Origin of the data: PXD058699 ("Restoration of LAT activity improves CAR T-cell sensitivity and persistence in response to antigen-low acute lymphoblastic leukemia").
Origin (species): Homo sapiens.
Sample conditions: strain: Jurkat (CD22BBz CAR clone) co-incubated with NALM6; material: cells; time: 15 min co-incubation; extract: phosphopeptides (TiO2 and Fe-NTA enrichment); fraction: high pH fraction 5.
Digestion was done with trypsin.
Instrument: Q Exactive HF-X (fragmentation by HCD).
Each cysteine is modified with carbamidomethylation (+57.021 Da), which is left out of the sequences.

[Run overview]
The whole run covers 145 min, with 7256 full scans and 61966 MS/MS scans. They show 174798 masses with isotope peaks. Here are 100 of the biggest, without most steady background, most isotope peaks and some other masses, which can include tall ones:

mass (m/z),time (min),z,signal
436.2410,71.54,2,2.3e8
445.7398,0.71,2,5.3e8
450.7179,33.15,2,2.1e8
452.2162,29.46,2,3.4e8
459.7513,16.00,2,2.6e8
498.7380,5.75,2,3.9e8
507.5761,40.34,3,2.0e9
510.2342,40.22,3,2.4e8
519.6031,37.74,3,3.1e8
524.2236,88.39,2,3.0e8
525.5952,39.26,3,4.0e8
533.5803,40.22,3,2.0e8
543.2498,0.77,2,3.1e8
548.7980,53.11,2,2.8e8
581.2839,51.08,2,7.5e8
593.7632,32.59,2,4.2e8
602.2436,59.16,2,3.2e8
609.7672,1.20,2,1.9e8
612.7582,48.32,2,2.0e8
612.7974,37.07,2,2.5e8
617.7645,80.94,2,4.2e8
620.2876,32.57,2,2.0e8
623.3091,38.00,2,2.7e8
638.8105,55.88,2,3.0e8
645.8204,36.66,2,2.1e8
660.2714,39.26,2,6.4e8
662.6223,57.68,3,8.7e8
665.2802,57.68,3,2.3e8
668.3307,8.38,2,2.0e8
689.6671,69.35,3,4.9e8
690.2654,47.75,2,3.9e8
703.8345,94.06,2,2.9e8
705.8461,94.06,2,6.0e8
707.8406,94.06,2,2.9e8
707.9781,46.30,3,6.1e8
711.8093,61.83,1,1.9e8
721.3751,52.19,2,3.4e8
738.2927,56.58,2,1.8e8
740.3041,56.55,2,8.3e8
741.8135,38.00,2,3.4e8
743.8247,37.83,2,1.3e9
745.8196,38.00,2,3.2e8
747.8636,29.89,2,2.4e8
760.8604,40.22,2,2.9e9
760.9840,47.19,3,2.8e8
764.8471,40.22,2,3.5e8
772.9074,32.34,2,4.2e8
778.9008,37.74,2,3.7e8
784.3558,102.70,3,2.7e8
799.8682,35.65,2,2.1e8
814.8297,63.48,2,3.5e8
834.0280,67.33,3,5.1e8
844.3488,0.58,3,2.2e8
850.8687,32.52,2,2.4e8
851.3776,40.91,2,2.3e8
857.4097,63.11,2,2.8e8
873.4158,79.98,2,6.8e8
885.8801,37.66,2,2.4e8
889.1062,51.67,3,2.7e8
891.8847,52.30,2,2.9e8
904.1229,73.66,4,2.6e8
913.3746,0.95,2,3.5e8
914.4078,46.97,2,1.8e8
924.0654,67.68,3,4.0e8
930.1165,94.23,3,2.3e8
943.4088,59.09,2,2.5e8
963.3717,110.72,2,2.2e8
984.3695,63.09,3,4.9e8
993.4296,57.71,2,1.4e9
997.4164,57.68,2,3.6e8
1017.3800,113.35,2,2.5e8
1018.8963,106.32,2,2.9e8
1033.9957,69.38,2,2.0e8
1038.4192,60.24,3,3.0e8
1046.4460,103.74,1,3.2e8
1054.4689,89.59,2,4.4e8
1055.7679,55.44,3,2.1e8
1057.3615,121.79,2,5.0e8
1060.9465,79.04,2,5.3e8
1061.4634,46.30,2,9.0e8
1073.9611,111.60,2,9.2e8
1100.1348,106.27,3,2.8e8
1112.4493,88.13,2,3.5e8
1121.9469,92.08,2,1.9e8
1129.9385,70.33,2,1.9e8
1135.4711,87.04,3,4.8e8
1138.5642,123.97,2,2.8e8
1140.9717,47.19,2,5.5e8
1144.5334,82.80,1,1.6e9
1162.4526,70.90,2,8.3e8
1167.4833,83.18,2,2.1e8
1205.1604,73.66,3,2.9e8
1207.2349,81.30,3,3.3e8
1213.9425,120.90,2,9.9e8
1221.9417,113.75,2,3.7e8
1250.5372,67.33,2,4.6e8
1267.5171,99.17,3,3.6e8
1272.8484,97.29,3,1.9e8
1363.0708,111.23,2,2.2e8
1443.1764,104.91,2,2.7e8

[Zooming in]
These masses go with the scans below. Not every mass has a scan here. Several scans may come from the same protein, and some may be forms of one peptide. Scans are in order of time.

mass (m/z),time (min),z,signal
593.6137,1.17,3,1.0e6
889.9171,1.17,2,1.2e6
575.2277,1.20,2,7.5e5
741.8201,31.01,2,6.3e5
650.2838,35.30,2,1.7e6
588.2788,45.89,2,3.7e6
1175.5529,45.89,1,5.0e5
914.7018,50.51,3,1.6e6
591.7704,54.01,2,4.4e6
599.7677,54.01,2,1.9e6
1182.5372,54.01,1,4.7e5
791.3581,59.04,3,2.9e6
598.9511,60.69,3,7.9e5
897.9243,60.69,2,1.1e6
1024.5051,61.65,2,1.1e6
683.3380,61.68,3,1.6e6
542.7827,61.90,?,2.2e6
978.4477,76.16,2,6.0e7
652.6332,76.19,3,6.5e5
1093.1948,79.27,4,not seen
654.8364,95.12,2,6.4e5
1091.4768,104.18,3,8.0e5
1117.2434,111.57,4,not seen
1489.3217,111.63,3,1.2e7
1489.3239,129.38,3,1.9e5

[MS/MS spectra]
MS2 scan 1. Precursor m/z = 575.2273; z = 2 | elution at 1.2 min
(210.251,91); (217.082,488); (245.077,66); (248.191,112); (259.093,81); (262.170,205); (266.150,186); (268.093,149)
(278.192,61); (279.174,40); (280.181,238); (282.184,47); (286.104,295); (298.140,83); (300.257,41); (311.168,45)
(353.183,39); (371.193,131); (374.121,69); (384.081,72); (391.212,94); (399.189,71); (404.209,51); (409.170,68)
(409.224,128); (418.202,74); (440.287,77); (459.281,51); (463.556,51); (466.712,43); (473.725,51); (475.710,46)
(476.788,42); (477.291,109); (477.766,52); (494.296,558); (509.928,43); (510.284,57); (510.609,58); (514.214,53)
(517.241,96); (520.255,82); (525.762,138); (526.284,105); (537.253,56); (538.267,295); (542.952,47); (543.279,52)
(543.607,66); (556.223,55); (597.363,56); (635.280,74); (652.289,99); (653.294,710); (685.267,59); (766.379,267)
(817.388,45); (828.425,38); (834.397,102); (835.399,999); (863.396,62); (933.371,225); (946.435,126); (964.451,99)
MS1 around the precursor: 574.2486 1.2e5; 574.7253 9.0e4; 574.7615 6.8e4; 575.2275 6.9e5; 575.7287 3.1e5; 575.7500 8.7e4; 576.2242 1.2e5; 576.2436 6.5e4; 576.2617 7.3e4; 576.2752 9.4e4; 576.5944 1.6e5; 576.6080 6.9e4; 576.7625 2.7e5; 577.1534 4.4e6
Peak labels:
280.181,y2 +EK[Label:2H(4)]
409.224,y3 +E
538.267,y4 +E
653.294,y5 +D
766.379,y6 +L
933.371,y7 +S[Phospho]
217.082,b2 +SE
384.081,b3 +S[Phospho]
262.170,y2-H2O
391.212,y3-H2O
520.255,y4-H2O
635.280,y5-H2O
835.399,y7-H3PO4
418.202,y7-H3PO4 2+
964.451,y8-H3PO4
286.104,b3-H3PO4
399.189,b4-H3PO4
514.214,b5-H3PO4
245.077,DE internal
259.093,EE internal
374.121,DEE internal
Putative peptide: SES[Phospho]LDEEEK[Label:2H(4)], 0.99
Source protein: cAMP-regulated phosphoprotein 21 (ARPP21, Q9UBL0)

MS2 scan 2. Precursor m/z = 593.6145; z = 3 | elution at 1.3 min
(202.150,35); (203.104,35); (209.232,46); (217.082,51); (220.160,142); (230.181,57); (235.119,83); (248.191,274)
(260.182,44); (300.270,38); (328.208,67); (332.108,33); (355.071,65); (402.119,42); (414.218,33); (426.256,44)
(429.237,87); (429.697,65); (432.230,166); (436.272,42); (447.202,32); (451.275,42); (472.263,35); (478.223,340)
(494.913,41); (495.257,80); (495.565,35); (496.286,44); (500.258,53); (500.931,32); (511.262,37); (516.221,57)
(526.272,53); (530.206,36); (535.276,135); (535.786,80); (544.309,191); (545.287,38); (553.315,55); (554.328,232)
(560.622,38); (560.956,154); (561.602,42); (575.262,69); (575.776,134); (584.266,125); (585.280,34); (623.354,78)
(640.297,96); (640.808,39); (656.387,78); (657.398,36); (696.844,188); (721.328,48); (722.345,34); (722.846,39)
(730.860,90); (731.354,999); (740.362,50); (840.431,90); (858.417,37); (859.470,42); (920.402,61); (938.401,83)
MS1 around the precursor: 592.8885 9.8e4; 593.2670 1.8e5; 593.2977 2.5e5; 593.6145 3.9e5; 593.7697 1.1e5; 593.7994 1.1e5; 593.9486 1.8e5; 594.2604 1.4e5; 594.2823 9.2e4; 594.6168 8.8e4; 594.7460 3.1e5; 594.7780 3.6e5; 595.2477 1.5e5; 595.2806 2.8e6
Peak labels:
472.263,y3 +YQR[Label:13C(6)]
511.262,y7 2+
575.776,y8 2+ +E
640.297,y9 2+ +E
696.844,y10 2+ +I
220.160,b2 +SK[Label:2H(4)]
584.266,y4-NH3
731.354,y11-H3PO4 2+
202.150,b2-H2O
560.956,precursor-H3PO4 3+
Putative peptide: SK[Label:2H(4)]S[Phospho]IEER[Label:13C(6)]EEEYQR[Label:13C(6)], 0.90; alternatively S[Phospho]K[Label:2H(4)]SIEER[Label:13C(6)]EEEYQR[Label:13C(6)], 0.10
Source protein: cAMP-regulated phosphoprotein 21 (ARPP21, Q9UBL0) (or a close relative)

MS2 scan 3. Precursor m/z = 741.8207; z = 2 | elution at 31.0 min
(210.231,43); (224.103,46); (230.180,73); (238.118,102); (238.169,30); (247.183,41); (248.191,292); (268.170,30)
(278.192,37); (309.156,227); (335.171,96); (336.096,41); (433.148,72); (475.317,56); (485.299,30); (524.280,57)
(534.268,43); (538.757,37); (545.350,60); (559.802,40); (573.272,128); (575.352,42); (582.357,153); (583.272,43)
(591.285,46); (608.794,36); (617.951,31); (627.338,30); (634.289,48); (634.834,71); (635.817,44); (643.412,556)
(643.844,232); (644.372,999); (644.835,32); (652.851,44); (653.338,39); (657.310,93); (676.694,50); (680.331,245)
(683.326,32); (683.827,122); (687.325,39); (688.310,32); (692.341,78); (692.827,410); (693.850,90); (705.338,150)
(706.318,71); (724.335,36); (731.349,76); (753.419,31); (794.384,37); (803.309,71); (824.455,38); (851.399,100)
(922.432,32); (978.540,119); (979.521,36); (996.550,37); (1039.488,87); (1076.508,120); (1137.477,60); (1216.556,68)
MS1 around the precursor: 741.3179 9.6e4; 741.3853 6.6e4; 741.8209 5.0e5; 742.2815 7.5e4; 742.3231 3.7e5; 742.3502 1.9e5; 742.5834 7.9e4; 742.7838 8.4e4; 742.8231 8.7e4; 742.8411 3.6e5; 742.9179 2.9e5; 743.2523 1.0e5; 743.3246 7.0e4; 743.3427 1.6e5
Peak labels:
248.191,y2 +PK[Label:2H(4)]
583.272,y5 +PGT[Phospho]
680.331,y6 +P
794.384,y7 +N
851.399,y8 +G
922.432,y9 +A
1076.508,y11 +PG
538.757,y11 2+
803.309,b9
230.180,y2-H2O
485.299,y5-H3PO4
582.357,y6-H3PO4
753.419,y8-H3PO4
824.455,y9-H3PO4
978.540,y11-H3PO4
573.272,y12-H3PO4 2+
1216.556,y13-H3PO4
608.794,y13-H3PO4 2+
657.310,y14-H3PO4 2+
309.156,b4-H3PO4
534.268,b7-H3PO4
591.285,b8-H3PO4
705.338,b9-H3PO4
1137.477,b13-H3PO4
692.827,precursor-H3PO4 2+
336.096,PAS[Phospho] internal
433.148,PAS[Phospho]P internal
Putative peptide: APAS[Phospho]PGAGNPPGT[Phospho]PK[Label:2H(4)], 0.99
Source protein: Zinc finger protein 608 (ZNF608, Q9ULD9)

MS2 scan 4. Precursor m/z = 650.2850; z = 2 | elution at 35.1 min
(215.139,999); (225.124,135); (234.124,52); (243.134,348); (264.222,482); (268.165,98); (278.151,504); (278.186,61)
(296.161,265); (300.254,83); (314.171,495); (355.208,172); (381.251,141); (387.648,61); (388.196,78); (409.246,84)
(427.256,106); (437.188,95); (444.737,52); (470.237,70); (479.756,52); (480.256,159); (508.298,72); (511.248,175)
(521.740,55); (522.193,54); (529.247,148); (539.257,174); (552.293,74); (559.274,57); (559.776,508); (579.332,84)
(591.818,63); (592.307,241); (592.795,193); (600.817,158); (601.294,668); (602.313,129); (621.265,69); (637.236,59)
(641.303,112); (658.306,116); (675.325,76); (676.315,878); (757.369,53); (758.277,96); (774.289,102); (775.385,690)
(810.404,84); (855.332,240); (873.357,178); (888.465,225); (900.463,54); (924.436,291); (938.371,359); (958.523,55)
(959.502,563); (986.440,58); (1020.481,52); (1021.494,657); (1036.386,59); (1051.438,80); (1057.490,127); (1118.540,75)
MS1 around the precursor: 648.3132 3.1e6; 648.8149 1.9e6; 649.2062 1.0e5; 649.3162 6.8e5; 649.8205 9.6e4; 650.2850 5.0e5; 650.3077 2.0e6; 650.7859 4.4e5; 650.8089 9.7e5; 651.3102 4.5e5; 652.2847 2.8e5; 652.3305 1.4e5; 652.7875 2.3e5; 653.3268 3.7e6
Peak labels:
264.222,y2 +IK[Label:2H(4)]
508.298,y4 +ED
579.332,y5 +A
810.404,y7 +CA
924.436,y8 +N
1021.494,y9 +P
511.248,y9 2+
1118.540,y10 +P
559.776,y10 2+
278.151,b3-H3PO4
938.371,b9-H3PO4
1051.438,b10-H3PO4
601.294,precursor-H3PO4 2+
Putative peptide: T[Phospho]PPNCAAEDIK[Label:2H(4)], 0.99
Source protein: Zinc finger protein 608 (ZNF608, Q9ULD9)

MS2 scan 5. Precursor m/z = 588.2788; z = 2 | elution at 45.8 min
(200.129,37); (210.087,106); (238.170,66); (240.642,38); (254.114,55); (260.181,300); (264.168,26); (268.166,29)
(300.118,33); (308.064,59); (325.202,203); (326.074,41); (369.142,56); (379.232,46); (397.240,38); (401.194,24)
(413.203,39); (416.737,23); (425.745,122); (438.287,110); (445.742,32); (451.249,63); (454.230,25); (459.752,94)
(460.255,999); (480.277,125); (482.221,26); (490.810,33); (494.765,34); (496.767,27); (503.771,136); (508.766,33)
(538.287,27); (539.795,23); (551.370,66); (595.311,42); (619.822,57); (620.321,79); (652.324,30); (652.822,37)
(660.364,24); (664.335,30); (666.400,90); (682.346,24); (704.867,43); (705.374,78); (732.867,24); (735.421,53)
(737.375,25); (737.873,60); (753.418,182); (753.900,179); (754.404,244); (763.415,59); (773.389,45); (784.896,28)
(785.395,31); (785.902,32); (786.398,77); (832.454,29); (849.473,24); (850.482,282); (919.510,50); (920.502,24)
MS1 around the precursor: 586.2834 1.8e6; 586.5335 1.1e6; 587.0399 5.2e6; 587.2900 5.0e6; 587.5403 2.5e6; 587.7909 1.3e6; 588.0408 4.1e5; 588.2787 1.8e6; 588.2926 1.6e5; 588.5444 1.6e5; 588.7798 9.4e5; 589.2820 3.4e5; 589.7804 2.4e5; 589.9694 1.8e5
Peak labels:
238.170,y2 +SK[Label:2H(4)]
325.202,y3 +S
438.287,y4 +I
551.370,y5 +I
666.400,y6 +D
850.482,y8 +PS
425.745,y8 2+
326.074,b3 +ASS[Phospho]
735.421,y7-H2O
416.737,y8-H2O 2+
919.510,y9-H3PO4
460.255,y9-H3PO4 2+
503.771,y10-H3PO4 2+
308.064,b3-H2O
300.118,PSD internal
413.203,PSDI internal
Putative peptide: ASS[Phospho]PSDIISSK[Label:2H(4)], 0.98
Source protein: Zinc finger protein 608 (ZNF608, Q9ULD9)

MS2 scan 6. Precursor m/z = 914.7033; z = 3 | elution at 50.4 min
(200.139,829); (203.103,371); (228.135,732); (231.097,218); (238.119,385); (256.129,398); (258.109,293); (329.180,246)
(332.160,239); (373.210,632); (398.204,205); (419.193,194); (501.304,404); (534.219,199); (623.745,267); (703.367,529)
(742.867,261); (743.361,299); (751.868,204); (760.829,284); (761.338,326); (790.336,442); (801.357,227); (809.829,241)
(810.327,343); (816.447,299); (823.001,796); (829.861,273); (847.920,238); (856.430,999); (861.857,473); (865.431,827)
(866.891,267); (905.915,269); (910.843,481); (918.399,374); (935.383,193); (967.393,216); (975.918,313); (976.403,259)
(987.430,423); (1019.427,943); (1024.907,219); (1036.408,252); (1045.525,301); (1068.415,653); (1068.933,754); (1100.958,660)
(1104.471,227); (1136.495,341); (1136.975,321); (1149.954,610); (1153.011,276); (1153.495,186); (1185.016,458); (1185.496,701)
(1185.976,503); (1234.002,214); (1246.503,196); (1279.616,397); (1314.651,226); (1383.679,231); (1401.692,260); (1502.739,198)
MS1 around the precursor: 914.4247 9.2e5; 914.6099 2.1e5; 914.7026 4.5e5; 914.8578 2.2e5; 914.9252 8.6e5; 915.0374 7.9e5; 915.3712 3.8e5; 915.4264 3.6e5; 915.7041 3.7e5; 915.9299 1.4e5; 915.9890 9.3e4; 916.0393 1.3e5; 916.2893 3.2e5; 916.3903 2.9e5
Peak labels:
1246.503,y11
910.843,y17 2+
967.393,y18 2+ +I
1024.907,y19 2+ +D
1068.415,y20 2+ +S
1149.954,y21 2+ +Y
1234.002,y23 2+ +PA
823.001,y23 3+
760.829,y15-H3PO4 2+
861.857,y17-H3PO4 2+
918.399,y18-H3PO4 2+
975.918,y19-H3PO4 2+
1019.427,y20-H3PO4 2+
1100.958,y21-H3PO4 2+
1136.495,y22-H3PO4 2+
1185.016,y23-H3PO4 2+
258.109,b3-H2O
238.119,SPA-H2O internal
256.129,SPA internal
332.160,PAY internal
419.193,SPAY internal
Putative peptide: TSSPAYSDISDAADDGGSDSR[Label:13C(6)]S[Phospho]EGM[Oxidation]R[Label:13C(6)], 0.35; alternatively TSSPAYSDISDAADDGGS[Phospho]DSR[Label:13C(6)]SEGM[Oxidation]R[Label:13C(6)], 0.35; alternatively TSSPAYSDISDAADDGGSDS[Phospho]R[Label:13C(6)]SEGM[Oxidation]R[Label:13C(6)], 0.20
Source protein: Zinc finger protein 608 (ZNF608, Q9ULD9)

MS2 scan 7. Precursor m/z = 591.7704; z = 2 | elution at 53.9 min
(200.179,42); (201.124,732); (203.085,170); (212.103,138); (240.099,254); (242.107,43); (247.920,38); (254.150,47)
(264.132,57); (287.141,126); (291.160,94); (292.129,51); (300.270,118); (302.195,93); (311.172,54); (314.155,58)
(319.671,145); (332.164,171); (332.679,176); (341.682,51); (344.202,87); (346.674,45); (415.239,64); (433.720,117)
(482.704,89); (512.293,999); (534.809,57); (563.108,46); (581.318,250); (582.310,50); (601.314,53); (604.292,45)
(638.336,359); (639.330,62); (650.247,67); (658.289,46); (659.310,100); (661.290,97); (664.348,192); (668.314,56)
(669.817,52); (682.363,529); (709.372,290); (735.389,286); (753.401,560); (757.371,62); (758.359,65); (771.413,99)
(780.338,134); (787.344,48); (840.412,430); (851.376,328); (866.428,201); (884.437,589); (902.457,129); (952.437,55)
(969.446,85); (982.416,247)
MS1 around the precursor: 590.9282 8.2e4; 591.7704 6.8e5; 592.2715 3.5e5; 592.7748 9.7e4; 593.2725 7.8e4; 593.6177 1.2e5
Peak labels:
344.202,y2 +YR[Label:13C(6)]
415.239,y3 +A
512.293,y4 +P
780.338,y6 +TS[Phospho]
851.376,y7 +A
982.416,y8 +M
201.124,b2 +SL
332.164,b3 +M
581.318,y5-H3PO4
291.160,y5-H3PO4 2+
682.363,y6-H3PO4
341.682,y6-H3PO4 2+
753.401,y7-H3PO4
884.437,y8-H3PO4
482.704,y8-H2O 2+
314.155,b3-H2O
203.085,MA internal
Putative peptide: SLMATS[Phospho]PAYR[Label:13C(6)], 0.99
Source protein: Zinc finger protein 608 (ZNF608, Q9ULD9)

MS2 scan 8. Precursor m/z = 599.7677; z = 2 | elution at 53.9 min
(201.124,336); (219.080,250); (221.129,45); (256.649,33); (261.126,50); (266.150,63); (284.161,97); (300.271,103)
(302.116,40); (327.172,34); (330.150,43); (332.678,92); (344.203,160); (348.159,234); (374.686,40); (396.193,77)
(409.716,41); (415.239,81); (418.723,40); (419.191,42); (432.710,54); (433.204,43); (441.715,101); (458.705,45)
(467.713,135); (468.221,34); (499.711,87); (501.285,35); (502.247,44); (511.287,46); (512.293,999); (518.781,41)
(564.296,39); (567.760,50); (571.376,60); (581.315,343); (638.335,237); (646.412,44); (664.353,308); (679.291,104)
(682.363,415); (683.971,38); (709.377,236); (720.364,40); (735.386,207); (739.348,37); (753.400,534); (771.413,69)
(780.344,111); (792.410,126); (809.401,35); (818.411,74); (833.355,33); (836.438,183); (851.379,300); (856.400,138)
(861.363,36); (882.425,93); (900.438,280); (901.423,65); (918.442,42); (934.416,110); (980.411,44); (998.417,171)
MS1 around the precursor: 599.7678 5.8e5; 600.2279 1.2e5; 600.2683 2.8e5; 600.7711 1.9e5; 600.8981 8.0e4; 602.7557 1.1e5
Relative to scan 7, this peptide measures about 15.99 Da heavier. Shared peaks include that scan's b2, y2, y3, y4, y6 and y7. Moved by the same mass: that scan's b3 to 348.159, y8 to 998.417.
Peak labels:
344.203,y2 +YR[Label:13C(6)]
415.239,y3 +A
512.293,y4 +P
679.291,y5 +S[Phospho]
780.344,y6 +T
851.379,y7 +A
998.417,y8 +M[Oxidation]
499.711,y8 2+
201.124,b2 +SL
348.159,b3 +M[Oxidation]
419.191,b4 +A
327.172,y2-NH3
581.315,y5-H3PO4
682.363,y6-H3PO4
753.400,y7-H3PO4
833.355,y7-H2O
900.438,y8-H3PO4
934.416,y8-CH4SO
980.411,y8-H2O
467.713,y8-CH4SO 2+
284.161,b3-CH4SO
330.150,b3-H2O
219.080,M[Oxidation]A internal
261.126,LM[Oxidation] internal
Putative peptide: SLM[Oxidation]ATS[Phospho]PAYR[Label:13C(6)], 0.99
Source protein: Zinc finger protein 608 (ZNF608, Q9ULD9)

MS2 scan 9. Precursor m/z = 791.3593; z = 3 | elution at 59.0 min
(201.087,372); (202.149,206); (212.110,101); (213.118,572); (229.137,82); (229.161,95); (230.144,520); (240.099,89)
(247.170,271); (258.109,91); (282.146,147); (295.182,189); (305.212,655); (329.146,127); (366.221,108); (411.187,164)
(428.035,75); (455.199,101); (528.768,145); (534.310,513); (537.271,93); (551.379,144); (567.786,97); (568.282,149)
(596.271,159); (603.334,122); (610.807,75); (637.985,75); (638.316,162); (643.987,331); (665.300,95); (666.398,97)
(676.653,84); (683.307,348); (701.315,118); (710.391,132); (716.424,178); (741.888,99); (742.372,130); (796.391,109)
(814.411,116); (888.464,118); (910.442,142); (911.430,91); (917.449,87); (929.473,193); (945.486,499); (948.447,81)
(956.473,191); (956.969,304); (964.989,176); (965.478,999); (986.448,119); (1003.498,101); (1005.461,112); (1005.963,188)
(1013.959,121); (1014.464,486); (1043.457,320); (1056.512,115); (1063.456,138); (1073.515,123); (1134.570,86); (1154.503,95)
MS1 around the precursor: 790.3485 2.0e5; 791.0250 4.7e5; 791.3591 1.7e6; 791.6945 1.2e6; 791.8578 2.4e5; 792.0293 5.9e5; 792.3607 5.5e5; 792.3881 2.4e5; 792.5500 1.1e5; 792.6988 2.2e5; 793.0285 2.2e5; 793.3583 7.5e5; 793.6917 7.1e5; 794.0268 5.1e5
Peak labels:
305.212,y3 +PGK[Label:2H(4)]
551.379,y5 +NK[Label:2H(4)]
666.398,y6 +D
1063.456,y18 2+
247.170,b2 +NK[Label:2H(4)]
929.473,b8
1014.464,y18-H3PO4 2+
229.161,b2-H2O
230.144,b2-NH3
455.199,PPME internal
568.282,PPMEL internal
683.307,PPMELD internal
Putative peptide: NK[Label:2H(4)]PPMELDLNSS[Phospho]S[Phospho]EDNK[Label:2H(4)]PGK[Label:2H(4)], 0.35; alternatively NK[Label:2H(4)]PPMELDLNS[Phospho]S[Phospho]SEDNK[Label:2H(4)]PGK[Label:2H(4)], 0.30; alternatively NK[Label:2H(4)]PPMELDLNS[Phospho]SS[Phospho]EDNK[Label:2H(4)]PGK[Label:2H(4)], 0.25
Source protein: Zinc finger protein 608 (ZNF608, Q9ULD9)

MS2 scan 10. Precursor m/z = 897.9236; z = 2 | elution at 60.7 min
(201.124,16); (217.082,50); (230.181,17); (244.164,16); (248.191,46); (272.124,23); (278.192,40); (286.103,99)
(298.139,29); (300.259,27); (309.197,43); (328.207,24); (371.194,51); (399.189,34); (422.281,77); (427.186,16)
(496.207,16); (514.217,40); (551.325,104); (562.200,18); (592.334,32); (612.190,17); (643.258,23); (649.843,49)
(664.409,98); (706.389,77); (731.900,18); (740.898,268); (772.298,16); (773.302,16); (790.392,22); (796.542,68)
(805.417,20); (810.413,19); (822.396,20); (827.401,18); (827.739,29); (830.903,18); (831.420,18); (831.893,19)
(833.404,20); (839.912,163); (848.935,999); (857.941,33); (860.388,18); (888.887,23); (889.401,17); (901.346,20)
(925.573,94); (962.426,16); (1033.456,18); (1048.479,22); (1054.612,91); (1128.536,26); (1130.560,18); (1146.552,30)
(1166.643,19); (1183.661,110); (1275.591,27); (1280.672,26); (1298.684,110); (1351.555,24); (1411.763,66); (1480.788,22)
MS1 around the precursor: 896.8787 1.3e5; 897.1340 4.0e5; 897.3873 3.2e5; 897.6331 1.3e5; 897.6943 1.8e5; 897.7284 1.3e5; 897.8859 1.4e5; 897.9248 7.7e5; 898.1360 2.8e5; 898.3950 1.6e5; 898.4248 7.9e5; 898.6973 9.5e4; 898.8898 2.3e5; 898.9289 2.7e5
Against scan 1, this peptide measures about 645.39 Da heavier. Shared peaks include scan 1's b2. Shifted by that mass: scan 1's y2 to 925.573 (y7 here), y3 to 1054.612 (y8 here), y4 to 1183.661 (y9 here), y5 to 1298.684 (y10 here), y6 to 1411.763 (y11 here).
Peak labels:
309.197,y2 +QR[Label:13C(6)]
422.281,y3 +L
551.325,y4 +E
664.409,y5 +L
796.542,y6 +K[Label:2H(4)]
925.573,y7 +E
1054.612,y8 +E
1183.661,y9 +E
592.334,y9 2+
1298.684,y10 +D
649.843,y10 2+
1411.763,y11 +L
706.389,y11 2+
217.082,b2 +SE
612.190,b5 +S[Phospho]LD
1166.643,y9-NH3
1280.672,y10-H2O
1480.788,y12-H3PO4
740.898,y12-H3PO4 2+
805.417,y13-H3PO4 2+
286.103,b3-H3PO4
399.189,b4-H3PO4
514.217,b5-H3PO4
643.258,b6-H3PO4
772.298,b7-H3PO4
901.346,b8-H3PO4
1033.456,b9-H3PO4
1146.552,b10-H3PO4
1275.591,b11-H3PO4
848.935,precursor-H3PO4 2+
889.401,precursor-NH3 2+
371.194,ELQ internal
Putative peptide: SES[Phospho]LDEEEK[Label:2H(4)]LELQR[Label:13C(6)], 0.99
Source protein: cAMP-regulated phosphoprotein 21 (ARPP21, Q9UBL0)

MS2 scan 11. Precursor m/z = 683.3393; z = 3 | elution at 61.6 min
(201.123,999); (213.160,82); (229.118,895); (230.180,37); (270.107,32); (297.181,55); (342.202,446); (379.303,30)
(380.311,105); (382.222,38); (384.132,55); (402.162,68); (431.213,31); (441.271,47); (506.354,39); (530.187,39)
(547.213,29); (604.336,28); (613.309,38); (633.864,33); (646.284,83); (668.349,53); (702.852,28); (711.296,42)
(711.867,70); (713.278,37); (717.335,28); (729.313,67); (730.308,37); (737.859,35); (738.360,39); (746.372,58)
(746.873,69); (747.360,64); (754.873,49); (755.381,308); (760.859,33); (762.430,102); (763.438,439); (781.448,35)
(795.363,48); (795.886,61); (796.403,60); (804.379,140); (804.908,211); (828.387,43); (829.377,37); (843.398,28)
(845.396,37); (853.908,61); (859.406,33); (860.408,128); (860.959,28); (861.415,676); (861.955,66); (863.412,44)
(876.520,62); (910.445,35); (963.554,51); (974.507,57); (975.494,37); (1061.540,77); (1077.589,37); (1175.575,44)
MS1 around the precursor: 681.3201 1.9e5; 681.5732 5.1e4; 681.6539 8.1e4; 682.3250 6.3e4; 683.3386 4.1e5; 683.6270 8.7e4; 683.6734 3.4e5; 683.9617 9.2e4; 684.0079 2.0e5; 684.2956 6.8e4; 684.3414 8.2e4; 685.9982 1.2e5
Peak labels:
380.311,y3 +PK[Label:2H(4)]K[Label:2H(4)]
604.336,y5 +GS[Phospho]
861.415,y7 +PC
431.213,y7 2+
974.507,y8 +L
1061.540,y9 +S
1175.575,y10 +N
717.335,y13 2+ +GSN
760.859,y14 2+ +S
804.379,y15 2+ +S
853.908,y16 2+ +V
910.445,y17 2+ +L
229.118,b2 +DL
342.202,b3 +L
441.271,b4 +V
506.354,y5-H3PO4
763.438,y7-H3PO4
843.398,y7-H2O
382.222,y7-H3PO4 2+
876.520,y8-H3PO4
963.554,y9-H3PO4
1077.589,y10-H3PO4
668.349,y13-H3PO4 2+
711.867,y14-H3PO4 2+
755.381,y15-H3PO4 2+
795.363,y15-H2O 2+
804.908,y16-H3PO4 2+
845.396,y16-NH3 2+
201.123,a2
213.160,LV internal
230.180,PK[Label:2H(4)] internal
Putative peptide: DLLVSSGSNNSLPCGS[Phospho]PK[Label:2H(4)]K[Label:2H(4)], 0.99
Source protein: Protein PRR14L (PRR14L, Q5THK1)

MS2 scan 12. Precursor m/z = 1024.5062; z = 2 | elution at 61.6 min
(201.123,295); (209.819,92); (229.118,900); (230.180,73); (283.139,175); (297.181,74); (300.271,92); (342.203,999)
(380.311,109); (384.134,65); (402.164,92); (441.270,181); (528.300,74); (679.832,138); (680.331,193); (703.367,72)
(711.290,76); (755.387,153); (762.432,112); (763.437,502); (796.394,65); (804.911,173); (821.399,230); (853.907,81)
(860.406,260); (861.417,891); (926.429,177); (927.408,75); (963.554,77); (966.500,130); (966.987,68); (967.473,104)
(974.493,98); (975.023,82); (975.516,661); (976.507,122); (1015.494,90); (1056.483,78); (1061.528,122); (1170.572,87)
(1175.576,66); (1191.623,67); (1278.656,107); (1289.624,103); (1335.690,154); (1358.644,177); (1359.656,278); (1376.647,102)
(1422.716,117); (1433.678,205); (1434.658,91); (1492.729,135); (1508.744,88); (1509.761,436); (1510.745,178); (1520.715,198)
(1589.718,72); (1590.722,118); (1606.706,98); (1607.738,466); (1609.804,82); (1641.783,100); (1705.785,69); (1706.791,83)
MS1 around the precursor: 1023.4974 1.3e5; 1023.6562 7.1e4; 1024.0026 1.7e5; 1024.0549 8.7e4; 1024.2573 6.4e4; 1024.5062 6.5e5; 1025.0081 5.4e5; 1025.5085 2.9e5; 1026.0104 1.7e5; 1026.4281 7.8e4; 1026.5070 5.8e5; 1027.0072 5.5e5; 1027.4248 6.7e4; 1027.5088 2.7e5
Same neutral mass as scan 11, in a different charge state and at about the same time. The peaks in common include that scan's b3, b4, y3, y7, y8, y9, y10 and y16 2+.
Peak labels:
380.311,y3 +PK[Label:2H(4)]K[Label:2H(4)]
861.417,y7
974.493,y8 +L
1061.528,y9 +S
1175.576,y10 +N
1289.624,y11 +N
1376.647,y12 +S
1433.678,y13 +G
1520.715,y14 +S
1607.738,y15 +S
1706.791,y16 +V
853.907,y16 2+
966.987,y18 2+ +LL
229.118,b2 +DL
342.203,b3 +L
441.270,b4 +V
528.300,b5 +S
763.437,y7-H3PO4
963.554,y9-H3PO4
1191.623,y11-H3PO4
1278.656,y12-H3PO4
1358.644,y12-H2O
679.832,y12-H2O 2+
1335.690,y13-H3PO4
1422.716,y14-H3PO4
1509.761,y15-H3PO4
1589.718,y15-H2O
1590.722,y15-NH3
755.387,y15-H3PO4 2+
804.911,y16-H3PO4 2+
1056.483,b11-H2O
1170.572,b12-NH3
201.123,a2
975.516,precursor-H3PO4 2+
1015.494,precursor-H2O 2+
230.180,PK[Label:2H(4)] internal
680.331,y12-H2O 2+ M+1
1359.656,y12-H2O M+1
Putative peptide: DLLVSSGSNNSLPCGS[Phospho]PK[Label:2H(4)]K[Label:2H(4)], 0.99
Source protein: Protein PRR14L (PRR14L, Q5THK1)

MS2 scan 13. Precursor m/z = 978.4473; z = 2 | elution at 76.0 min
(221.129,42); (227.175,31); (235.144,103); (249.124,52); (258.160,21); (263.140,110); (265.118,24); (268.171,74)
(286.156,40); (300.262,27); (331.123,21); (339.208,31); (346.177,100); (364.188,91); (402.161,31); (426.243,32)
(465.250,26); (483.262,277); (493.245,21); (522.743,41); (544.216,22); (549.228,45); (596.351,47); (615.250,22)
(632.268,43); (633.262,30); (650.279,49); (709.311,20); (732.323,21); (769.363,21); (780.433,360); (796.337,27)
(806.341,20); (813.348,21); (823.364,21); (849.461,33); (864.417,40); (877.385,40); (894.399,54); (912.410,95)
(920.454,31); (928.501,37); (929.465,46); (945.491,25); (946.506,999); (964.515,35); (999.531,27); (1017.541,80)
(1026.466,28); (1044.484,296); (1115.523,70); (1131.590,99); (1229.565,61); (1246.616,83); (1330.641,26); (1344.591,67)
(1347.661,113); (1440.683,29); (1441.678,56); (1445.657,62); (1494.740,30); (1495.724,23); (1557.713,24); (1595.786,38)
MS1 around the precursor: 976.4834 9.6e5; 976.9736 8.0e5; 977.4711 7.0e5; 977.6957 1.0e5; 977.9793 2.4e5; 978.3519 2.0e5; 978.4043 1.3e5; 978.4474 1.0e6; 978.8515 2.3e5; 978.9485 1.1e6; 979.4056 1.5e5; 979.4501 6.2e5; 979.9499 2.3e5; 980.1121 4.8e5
Peak labels:
268.171,y2 +SR[Label:13C(6)]
339.208,y3 +A
426.243,y4 +S
483.262,y5 +G
596.351,y6 +I
780.433,y8 +PS
1044.484,y10 +PS[Phospho]
522.743,y10 2+
1115.523,y11 +A
1229.565,y12 +N
1344.591,y13 +D
1445.657,y14 +T
263.140,b2 +VY
364.188,b3 +T
912.410,b8
465.250,y5-H2O
849.461,y9-H3PO4
946.506,y10-H3PO4
1026.466,y10-H2O
1017.541,y11-H3PO4
1131.590,y12-H3PO4
1246.616,y13-H3PO4
1347.661,y14-H3PO4
1494.740,y15-H3PO4
1595.786,y16-H3PO4
346.177,b3-H2O
493.245,b4-H2O
823.364,b7-H2O
894.399,b8-H2O
235.144,a2
929.465,precursor-H3PO4 2+
221.129,TF-CO internal
249.124,TF internal
265.118,YT internal
331.123,TDN internal
402.161,TDNA internal
Putative peptide: VYTFTDNAPS[Phospho]PSIGSASR[Label:13C(6)], 0.99
Source protein: Zinc finger protein 608 (ZNF608, Q9ULD9)

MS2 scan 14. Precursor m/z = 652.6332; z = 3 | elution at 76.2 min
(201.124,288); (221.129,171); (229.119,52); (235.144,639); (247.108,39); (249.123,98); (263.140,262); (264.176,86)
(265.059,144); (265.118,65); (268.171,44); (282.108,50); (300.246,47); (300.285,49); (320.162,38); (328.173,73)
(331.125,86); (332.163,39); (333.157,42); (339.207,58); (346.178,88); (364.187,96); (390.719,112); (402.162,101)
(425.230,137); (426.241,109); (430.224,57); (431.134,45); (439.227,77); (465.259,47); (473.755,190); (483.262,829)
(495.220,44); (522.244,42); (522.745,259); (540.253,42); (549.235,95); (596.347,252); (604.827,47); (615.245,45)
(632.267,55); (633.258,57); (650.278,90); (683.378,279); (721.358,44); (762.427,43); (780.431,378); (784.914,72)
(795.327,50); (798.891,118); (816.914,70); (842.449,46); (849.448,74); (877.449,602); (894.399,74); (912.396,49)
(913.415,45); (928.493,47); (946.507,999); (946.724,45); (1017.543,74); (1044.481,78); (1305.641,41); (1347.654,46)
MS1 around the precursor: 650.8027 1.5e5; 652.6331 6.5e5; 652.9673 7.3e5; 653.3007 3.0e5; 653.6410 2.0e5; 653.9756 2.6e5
Same neutral mass as scan 13, in a different charge state and at about the same time. The peaks in common include scan 13's y2, y3, y4, y5, y6, y8, y10 and y10 2+.
Peak labels:
268.171,y2 +SR[Label:13C(6)]
339.207,y3 +A
426.241,y4 +S
483.262,y5 +G
596.347,y6 +I
683.378,y7 +S
780.431,y8 +P
390.719,y8 2+
1044.481,y10 +PS[Phospho]
522.745,y10 2+
263.140,b2 +VY
364.187,b3 +T
762.427,y8-H2O
849.448,y9-H3PO4
425.230,y9-H3PO4 2+
946.507,y10-H3PO4
473.755,y10-H3PO4 2+
1017.543,y11-H3PO4
1347.654,y14-H3PO4
346.178,b3-H2O
894.399,b8-H2O
235.144,a2
201.124,SI internal
221.129,TF-CO internal
247.108,YT-H2O internal
249.123,TF internal
265.059,PS[Phospho] internal
265.118,YT internal
331.125,TDN internal
402.162,TDNA internal
Putative peptide: VYTFTDNAPS[Phospho]PSIGSASR[Label:13C(6)], 0.99
Source protein: Zinc finger protein 608 (ZNF608, Q9ULD9)

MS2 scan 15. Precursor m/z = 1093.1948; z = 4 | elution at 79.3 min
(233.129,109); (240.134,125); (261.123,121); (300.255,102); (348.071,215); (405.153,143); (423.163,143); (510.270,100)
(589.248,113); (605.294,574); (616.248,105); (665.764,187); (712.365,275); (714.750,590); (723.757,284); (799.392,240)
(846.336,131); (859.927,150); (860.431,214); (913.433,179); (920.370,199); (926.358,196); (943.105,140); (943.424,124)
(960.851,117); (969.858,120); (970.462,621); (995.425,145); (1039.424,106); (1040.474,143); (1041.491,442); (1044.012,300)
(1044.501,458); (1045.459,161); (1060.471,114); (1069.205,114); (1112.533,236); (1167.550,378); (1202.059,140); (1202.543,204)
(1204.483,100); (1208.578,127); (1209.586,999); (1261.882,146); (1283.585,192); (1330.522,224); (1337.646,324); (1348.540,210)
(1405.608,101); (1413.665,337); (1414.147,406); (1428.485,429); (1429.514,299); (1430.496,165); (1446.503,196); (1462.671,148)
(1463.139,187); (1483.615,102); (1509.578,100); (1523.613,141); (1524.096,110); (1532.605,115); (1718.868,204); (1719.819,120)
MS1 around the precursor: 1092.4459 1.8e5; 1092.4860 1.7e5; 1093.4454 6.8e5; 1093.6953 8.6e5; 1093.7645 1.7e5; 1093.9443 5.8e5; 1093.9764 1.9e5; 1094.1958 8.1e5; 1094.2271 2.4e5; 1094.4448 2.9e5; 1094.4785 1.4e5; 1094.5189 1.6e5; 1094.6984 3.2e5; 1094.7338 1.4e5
Peak labels:
712.365,y7
799.392,y8 +S
913.433,y9 +N
970.462,y10 +G
1041.491,y11 +A
1112.533,y12 +A
1209.586,y13 +P
605.294,y13 2+
1337.646,y15 +GA
1718.868,y19
859.927,y19 2+
1167.550,y24 2+
1446.503,b11
723.757,b11 2+
1202.059,y25-H3PO4 2+
1283.585,y26-H3PO4 2+
1405.608,y27-NH3 2+
1413.665,y28-H3PO4 2+
423.163,b4-H3PO4
846.336,b7-H3PO4
1348.540,b11-H3PO4
1428.485,b11-H2O
714.750,b11-H2O 2+
969.858,b15-H3PO4 2+
233.129,PY-CO internal
240.134,APA internal
261.123,PY internal
510.270,PGQVGA internal
860.431,y19 2+ M+1
Putative peptide: ESHS[Phospho]PYYHSYDPYYS[Phospho]PSYMHPGQVGAPAAGNSGSTQGMK[Label:2H(4)], 0.75; alternatively ES[Phospho]HSPYYHSYDPYYS[Phospho]PSYMHPGQVGAPAAGNSGSTQGMK[Label:2H(4)], 0.10
Source protein: Zinc finger protein 608 (ZNF608, Q9ULD9)

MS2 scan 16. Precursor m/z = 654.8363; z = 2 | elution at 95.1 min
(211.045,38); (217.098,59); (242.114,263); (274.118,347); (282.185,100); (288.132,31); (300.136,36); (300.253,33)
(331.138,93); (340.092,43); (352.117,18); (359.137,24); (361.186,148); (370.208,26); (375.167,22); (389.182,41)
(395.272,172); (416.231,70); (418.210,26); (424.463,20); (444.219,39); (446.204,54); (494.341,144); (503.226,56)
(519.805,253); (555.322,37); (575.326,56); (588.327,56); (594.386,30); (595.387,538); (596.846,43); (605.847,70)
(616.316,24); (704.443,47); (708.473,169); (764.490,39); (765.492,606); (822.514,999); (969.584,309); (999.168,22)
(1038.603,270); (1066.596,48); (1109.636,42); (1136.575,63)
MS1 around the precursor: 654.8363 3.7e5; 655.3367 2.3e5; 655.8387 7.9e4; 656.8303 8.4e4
Peak labels:
282.185,y2 +TR[Label:13C(6)]
395.272,y3 +L
494.341,y4 +V
595.387,y5 +T
708.473,y6 +I
765.492,y7 +G
822.514,y8 +G
969.584,y9 +F
1136.575,y10 +S[Phospho]
340.092,b3 +TAS[Phospho]
1038.603,y10-H3PO4
519.805,y10-H3PO4 2+
1109.636,y11-H3PO4
555.322,y11-H3PO4 2+
242.114,b3-H3PO4
389.182,b4-H3PO4
446.204,b5-H3PO4
503.226,b6-H3PO4
616.316,b7-H3PO4
605.847,precursor-H3PO4 2+
Putative peptide: TAS[Phospho]FGGITVLTR[Label:13C(6)], 0.99
Source protein: cAMP-regulated phosphoprotein 21 (ARPP21, Q9UBL0)

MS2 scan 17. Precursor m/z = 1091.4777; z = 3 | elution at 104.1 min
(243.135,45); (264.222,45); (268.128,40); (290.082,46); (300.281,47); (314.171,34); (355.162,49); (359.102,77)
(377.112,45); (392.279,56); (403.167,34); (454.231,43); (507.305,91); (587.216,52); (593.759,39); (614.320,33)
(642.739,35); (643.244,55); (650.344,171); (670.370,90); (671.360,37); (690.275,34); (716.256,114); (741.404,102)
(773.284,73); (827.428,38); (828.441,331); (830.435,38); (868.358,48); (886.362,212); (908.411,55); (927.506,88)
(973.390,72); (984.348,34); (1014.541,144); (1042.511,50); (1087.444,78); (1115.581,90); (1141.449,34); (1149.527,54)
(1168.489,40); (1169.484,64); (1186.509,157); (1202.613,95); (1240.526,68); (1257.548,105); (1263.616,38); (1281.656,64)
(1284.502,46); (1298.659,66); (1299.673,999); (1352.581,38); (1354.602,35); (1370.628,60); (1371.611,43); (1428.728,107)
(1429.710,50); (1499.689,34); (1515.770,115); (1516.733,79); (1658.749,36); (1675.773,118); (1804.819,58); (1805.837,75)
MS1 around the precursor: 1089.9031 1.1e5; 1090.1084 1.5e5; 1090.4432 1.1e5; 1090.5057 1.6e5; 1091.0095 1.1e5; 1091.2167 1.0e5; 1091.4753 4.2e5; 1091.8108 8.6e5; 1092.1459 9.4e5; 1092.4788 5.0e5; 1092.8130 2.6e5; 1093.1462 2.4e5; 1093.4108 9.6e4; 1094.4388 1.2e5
Peak labels:
264.222,y2 +LK[Label:2H(4)]
392.279,y3 +Q
507.305,y4 +D
670.370,y5 +Y
741.404,y6 +A
828.441,y7 +S
927.506,y8 +V
1014.541,y9 +S
1115.581,y10 +T
1202.613,y11 +S
1299.673,y12 +P
650.344,y12 2+
1428.728,y13 +E
1515.770,y14 +S
1675.773,y15 +C
1804.819,y16 +E
984.348,b8
1284.502,b11 +SNV
1281.656,y12-H2O
1658.749,y15-NH3
587.216,b5-H3PO4
716.256,b6-H3PO4
773.284,b7-H3PO4
886.362,b8-H3PO4
973.390,b9-H3PO4
1087.444,b10-H3PO4
1186.509,b11-H3PO4
1257.548,b12-H3PO4
1370.628,b13-H3PO4
1499.689,b14-H3PO4
243.135,LE internal
290.082,CE internal
314.171,ALE internal
359.102,ECS-H2O internal
377.112,ECS internal
403.167,LEC internal
1805.837,y16 M+1
Putative peptide: IS[Phospho]DCEEGLSNVALECSEPSTSVSAYDQLK[Label:2H(4)], 0.99
Source protein: Zinc finger protein 608 (ZNF608, Q9ULD9)

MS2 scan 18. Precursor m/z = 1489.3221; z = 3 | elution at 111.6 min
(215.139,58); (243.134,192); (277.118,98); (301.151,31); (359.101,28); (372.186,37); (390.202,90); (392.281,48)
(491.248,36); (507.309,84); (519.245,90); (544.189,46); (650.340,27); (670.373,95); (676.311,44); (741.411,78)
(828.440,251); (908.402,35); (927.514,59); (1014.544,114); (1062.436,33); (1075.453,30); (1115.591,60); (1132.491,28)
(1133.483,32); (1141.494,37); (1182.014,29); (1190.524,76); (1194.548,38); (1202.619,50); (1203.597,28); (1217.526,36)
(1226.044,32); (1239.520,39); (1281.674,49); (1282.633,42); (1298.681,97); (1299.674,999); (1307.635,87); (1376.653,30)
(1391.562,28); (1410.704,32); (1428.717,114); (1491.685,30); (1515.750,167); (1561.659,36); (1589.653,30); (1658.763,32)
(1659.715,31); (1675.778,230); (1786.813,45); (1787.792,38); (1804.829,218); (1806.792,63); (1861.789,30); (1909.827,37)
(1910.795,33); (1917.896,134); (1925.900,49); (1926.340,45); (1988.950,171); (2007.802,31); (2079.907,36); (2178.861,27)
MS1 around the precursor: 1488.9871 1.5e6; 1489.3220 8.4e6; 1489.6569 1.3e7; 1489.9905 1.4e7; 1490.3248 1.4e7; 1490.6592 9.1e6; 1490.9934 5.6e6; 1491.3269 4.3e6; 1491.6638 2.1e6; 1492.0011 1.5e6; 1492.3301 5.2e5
Compared with scan 17, the neutral mass is about 1193.53 Da heavier. The peaks in common include scan 17's y10, y11, y12, y12 2+, y13, y14, y15 and y16.
Peak labels:
392.281,y3 +QLK[Label:2H(4)]
507.309,y4 +D
670.373,y5 +Y
741.411,y6 +A
828.440,y7 +S
927.514,y8 +V
1014.544,y9 +S
1115.591,y10 +T
1202.619,y11 +S
1299.674,y12 +P
650.340,y12 2+
1428.717,y13 +E
1515.750,y14 +S
1675.778,y15 +C
1804.829,y16 +E
1917.896,y17 +L
1988.950,y18 +A
243.134,b2 +LE
390.202,b3 +F
519.245,b4 +E
1062.436,b9
1194.548,b10 +K[Label:2H(4)]
1307.635,b11 +I
1589.653,b13 +S[Phospho]D
1239.520,b21 2+
1281.674,y12-H2O
1282.633,y12-NH3
1410.704,y13-H2O
1658.763,y15-NH3
1786.813,y16-H2O
1787.792,y16-NH3
1376.653,b12-H3PO4
1491.685,b13-H3PO4
2079.907,b18-H3PO4
1190.524,b21-H3PO4 2+
1226.044,b22-H3PO4 2+
215.139,a2
491.248,a4
1561.659,a13
277.118,EF internal
301.151,SNV internal
372.186,GLSN internal
544.189,PDSED internal
676.311,PDSEDK[Label:2H(4)] internal
Putative peptide: LEFEPDSEDK[Label:2H(4)]IS[Phospho]DCEEGLSNVALECSEPSTSVSAYDQLK[Label:2H(4)], 0.95
Source protein: Zinc finger protein 608 (ZNF608, Q9ULD9)

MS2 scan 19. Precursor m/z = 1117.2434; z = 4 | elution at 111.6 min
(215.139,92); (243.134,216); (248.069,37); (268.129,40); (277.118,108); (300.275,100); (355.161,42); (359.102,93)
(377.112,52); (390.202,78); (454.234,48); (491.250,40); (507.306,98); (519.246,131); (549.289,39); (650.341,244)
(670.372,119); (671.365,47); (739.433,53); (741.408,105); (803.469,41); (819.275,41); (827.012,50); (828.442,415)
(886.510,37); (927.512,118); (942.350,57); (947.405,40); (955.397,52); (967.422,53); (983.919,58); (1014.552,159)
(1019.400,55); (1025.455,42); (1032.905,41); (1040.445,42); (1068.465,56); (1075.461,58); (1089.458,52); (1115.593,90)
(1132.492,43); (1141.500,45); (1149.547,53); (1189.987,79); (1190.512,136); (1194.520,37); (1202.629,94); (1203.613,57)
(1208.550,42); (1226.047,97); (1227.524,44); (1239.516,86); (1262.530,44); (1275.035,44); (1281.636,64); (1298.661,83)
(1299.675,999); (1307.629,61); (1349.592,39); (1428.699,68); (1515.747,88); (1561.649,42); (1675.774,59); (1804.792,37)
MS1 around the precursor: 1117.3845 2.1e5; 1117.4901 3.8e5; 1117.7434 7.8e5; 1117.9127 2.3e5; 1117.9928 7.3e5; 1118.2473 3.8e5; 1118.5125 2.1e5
Same neutral mass as scan 18, in a different charge state and at about the same time. Recurring here: scan 18's y9, y10, y11, y12, y12 2+, y13, y14 and y15.
Peak labels:
507.306,y4
670.372,y5 +Y
741.408,y6 +A
828.442,y7 +S
927.512,y8 +V
1014.552,y9 +S
1115.593,y10 +T
1202.629,y11 +S
1299.675,y12 +P
650.341,y12 2+
1428.699,y13 +E
1515.747,y14 +S
1675.774,y15 +C
243.134,b2 +LE
390.202,b3 +F
519.246,b4 +E
947.405,b8
1307.629,b11 +DK[Label:2H(4)]I
1032.905,b17 2+
1089.458,b18 2+ +L
1189.987,b20 2+ +SN
1239.516,b21 2+ +V
1275.035,b22 2+ +A
549.289,y10-H2O 2+
955.397,b16-H3PO4 2+
983.919,b17-H3PO4 2+
1040.445,b18-H3PO4 2+
1190.512,b21-H3PO4 2+
1226.047,b22-H3PO4 2+
215.139,a2
491.250,a4
248.069,CS internal
277.118,EF internal
359.102,ECS-H2O internal
377.112,ECS internal
Putative peptide: LEFEPDSEDK[Label:2H(4)]IS[Phospho]DCEEGLSNVALECSEPSTSVSAYDQLK[Label:2H(4)], 0.90; alternatively LEFEPDS[Phospho]EDK[Label:2H(4)]ISDCEEGLSNVALECSEPSTSVSAYDQLK[Label:2H(4)], 0.05
Source protein: Zinc finger protein 608 (ZNF608, Q9ULD9)

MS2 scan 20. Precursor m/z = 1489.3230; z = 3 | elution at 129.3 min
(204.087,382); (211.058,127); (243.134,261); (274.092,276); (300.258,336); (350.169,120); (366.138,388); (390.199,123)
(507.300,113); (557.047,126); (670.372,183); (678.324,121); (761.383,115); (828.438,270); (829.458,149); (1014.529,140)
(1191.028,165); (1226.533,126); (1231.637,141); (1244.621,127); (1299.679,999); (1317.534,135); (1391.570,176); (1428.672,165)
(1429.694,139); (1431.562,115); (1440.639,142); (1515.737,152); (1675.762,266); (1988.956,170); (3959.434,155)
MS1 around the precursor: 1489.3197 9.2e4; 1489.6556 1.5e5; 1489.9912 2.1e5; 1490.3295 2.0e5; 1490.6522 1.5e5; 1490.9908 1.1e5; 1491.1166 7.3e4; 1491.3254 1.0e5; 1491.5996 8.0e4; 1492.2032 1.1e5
Peak labels:
507.300,y4
670.372,y5 +Y
828.438,y7 +SA
1014.529,y9 +SV
1299.679,y12 +PST
1515.737,y14 +SE
1675.762,y15 +C
1988.956,y18 +ALE
243.134,b2 +LE
390.199,b3 +F
Putative peptide: LEFEPDSEDK[Label:2H(4)]IS[Phospho]DCEEGLSNVALECSEPSTSVSAYDQLK[Label:2H(4)], 0.30; alternatively LEFEPDSEDK[Label:2H(4)]ISDCEEGLS[Phospho]NVALECSEPSTSVSAYDQLK[Label:2H(4)], 0.30; alternatively LEFEPDS[Phospho]EDK[Label:2H(4)]ISDCEEGLSNVALECSEPSTSVSAYDQLK[Label:2H(4)], 0.30
Source protein: Zinc finger protein 608 (ZNF608, Q9ULD9)

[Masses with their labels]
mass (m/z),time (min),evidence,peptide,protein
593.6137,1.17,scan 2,SK[Label:2H(4)]S[Phospho]IEER[Label:13C(6)]EEEYQR[Label:13C(6)] (site uncertain),ARPP21 (or a close relative)
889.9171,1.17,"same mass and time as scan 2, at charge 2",SK[Label:2H(4)]S[Phospho]IEER[Label:13C(6)]EEEYQR[Label:13C(6)] (site uncertain),ARPP21 (or a close relative)
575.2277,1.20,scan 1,SES[Phospho]LDEEEK[Label:2H(4)],ARPP21
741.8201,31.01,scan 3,APAS[Phospho]PGAGNPPGT[Phospho]PK[Label:2H(4)],ZNF608
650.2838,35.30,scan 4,T[Phospho]PPNCAAEDIK[Label:2H(4)],ZNF608
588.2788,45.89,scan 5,ASS[Phospho]PSDIISSK[Label:2H(4)],ZNF608
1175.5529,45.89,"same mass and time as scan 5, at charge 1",ASS[Phospho]PSDIISSK[Label:2H(4)],ZNF608
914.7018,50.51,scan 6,TSSPAYSDISDAADDGGSDSR[Label:13C(6)]S[Phospho]EGM[Oxidation]R[Label:13C(6)] (site uncertain),ZNF608
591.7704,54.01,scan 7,SLMATS[Phospho]PAYR[Label:13C(6)],ZNF608
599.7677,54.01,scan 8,SLM[Oxidation]ATS[Phospho]PAYR[Label:13C(6)],ZNF608
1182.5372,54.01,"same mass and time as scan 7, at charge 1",SLMATS[Phospho]PAYR[Label:13C(6)],ZNF608
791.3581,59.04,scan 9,NK[Label:2H(4)]PPMELDLNSS[Phospho]S[Phospho]EDNK[Label:2H(4)]PGK[Label:2H(4)] (site uncertain),ZNF608
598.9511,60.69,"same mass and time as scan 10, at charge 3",SES[Phospho]LDEEEK[Label:2H(4)]LELQR[Label:13C(6)],ARPP21
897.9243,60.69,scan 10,SES[Phospho]LDEEEK[Label:2H(4)]LELQR[Label:13C(6)],ARPP21
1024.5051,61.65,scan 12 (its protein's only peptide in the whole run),DLLVSSGSNNSLPCGS[Phospho]PK[Label:2H(4)]K[Label:2H(4)],PRR14L (rests on one peptide)
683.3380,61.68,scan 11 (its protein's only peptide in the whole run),DLLVSSGSNNSLPCGS[Phospho]PK[Label:2H(4)]K[Label:2H(4)],PRR14L (rests on one peptide)
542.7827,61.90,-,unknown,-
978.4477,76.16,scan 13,VYTFTDNAPS[Phospho]PSIGSASR[Label:13C(6)],ZNF608
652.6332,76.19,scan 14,VYTFTDNAPS[Phospho]PSIGSASR[Label:13C(6)],ZNF608
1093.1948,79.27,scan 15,ESHS[Phospho]PYYHSYDPYYS[Phospho]PSYMHPGQVGAPAAGNSGSTQGMK[Label:2H(4)] (site uncertain),ZNF608
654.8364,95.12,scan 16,TAS[Phospho]FGGITVLTR[Label:13C(6)],ARPP21
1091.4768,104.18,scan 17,IS[Phospho]DCEEGLSNVALECSEPSTSVSAYDQLK[Label:2H(4)],ZNF608
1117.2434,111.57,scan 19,LEFEPDSEDK[Label:2H(4)]IS[Phospho]DCEEGLSNVALECSEPSTSVSAYDQLK[Label:2H(4)] (site uncertain),ZNF608
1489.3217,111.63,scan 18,LEFEPDSEDK[Label:2H(4)]IS[Phospho]DCEEGLSNVALECSEPSTSVSAYDQLK[Label:2H(4)],ZNF608
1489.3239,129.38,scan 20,LEFEPDSEDK[Label:2H(4)]IS[Phospho]DCEEGLSNVALECSEPSTSVSAYDQLK[Label:2H(4)] (site uncertain),ZNF608

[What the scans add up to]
- Scans 1, 2, 10 and 16: 4 peptides of cAMP-regulated phosphoprotein 21 (ARPP21, Q9UBL0). These scans cover residues 31-44, 278-290 and 381-392 of its 812 residues. 1 of the peptides could also come from a close relative.
- Scans 3, 4, 5, 6, 7, 8, 9, 13, 14, 15, 17, 18, 19 and 20: 10 peptides of Zinc finger protein 608 (ZNF608, Q9ULD9). These scans cover residues 481-491, 502-521, 585-638, 886-903, 934-959, 962-972, 991-1029 and 1093-1102 of its 1512 residues.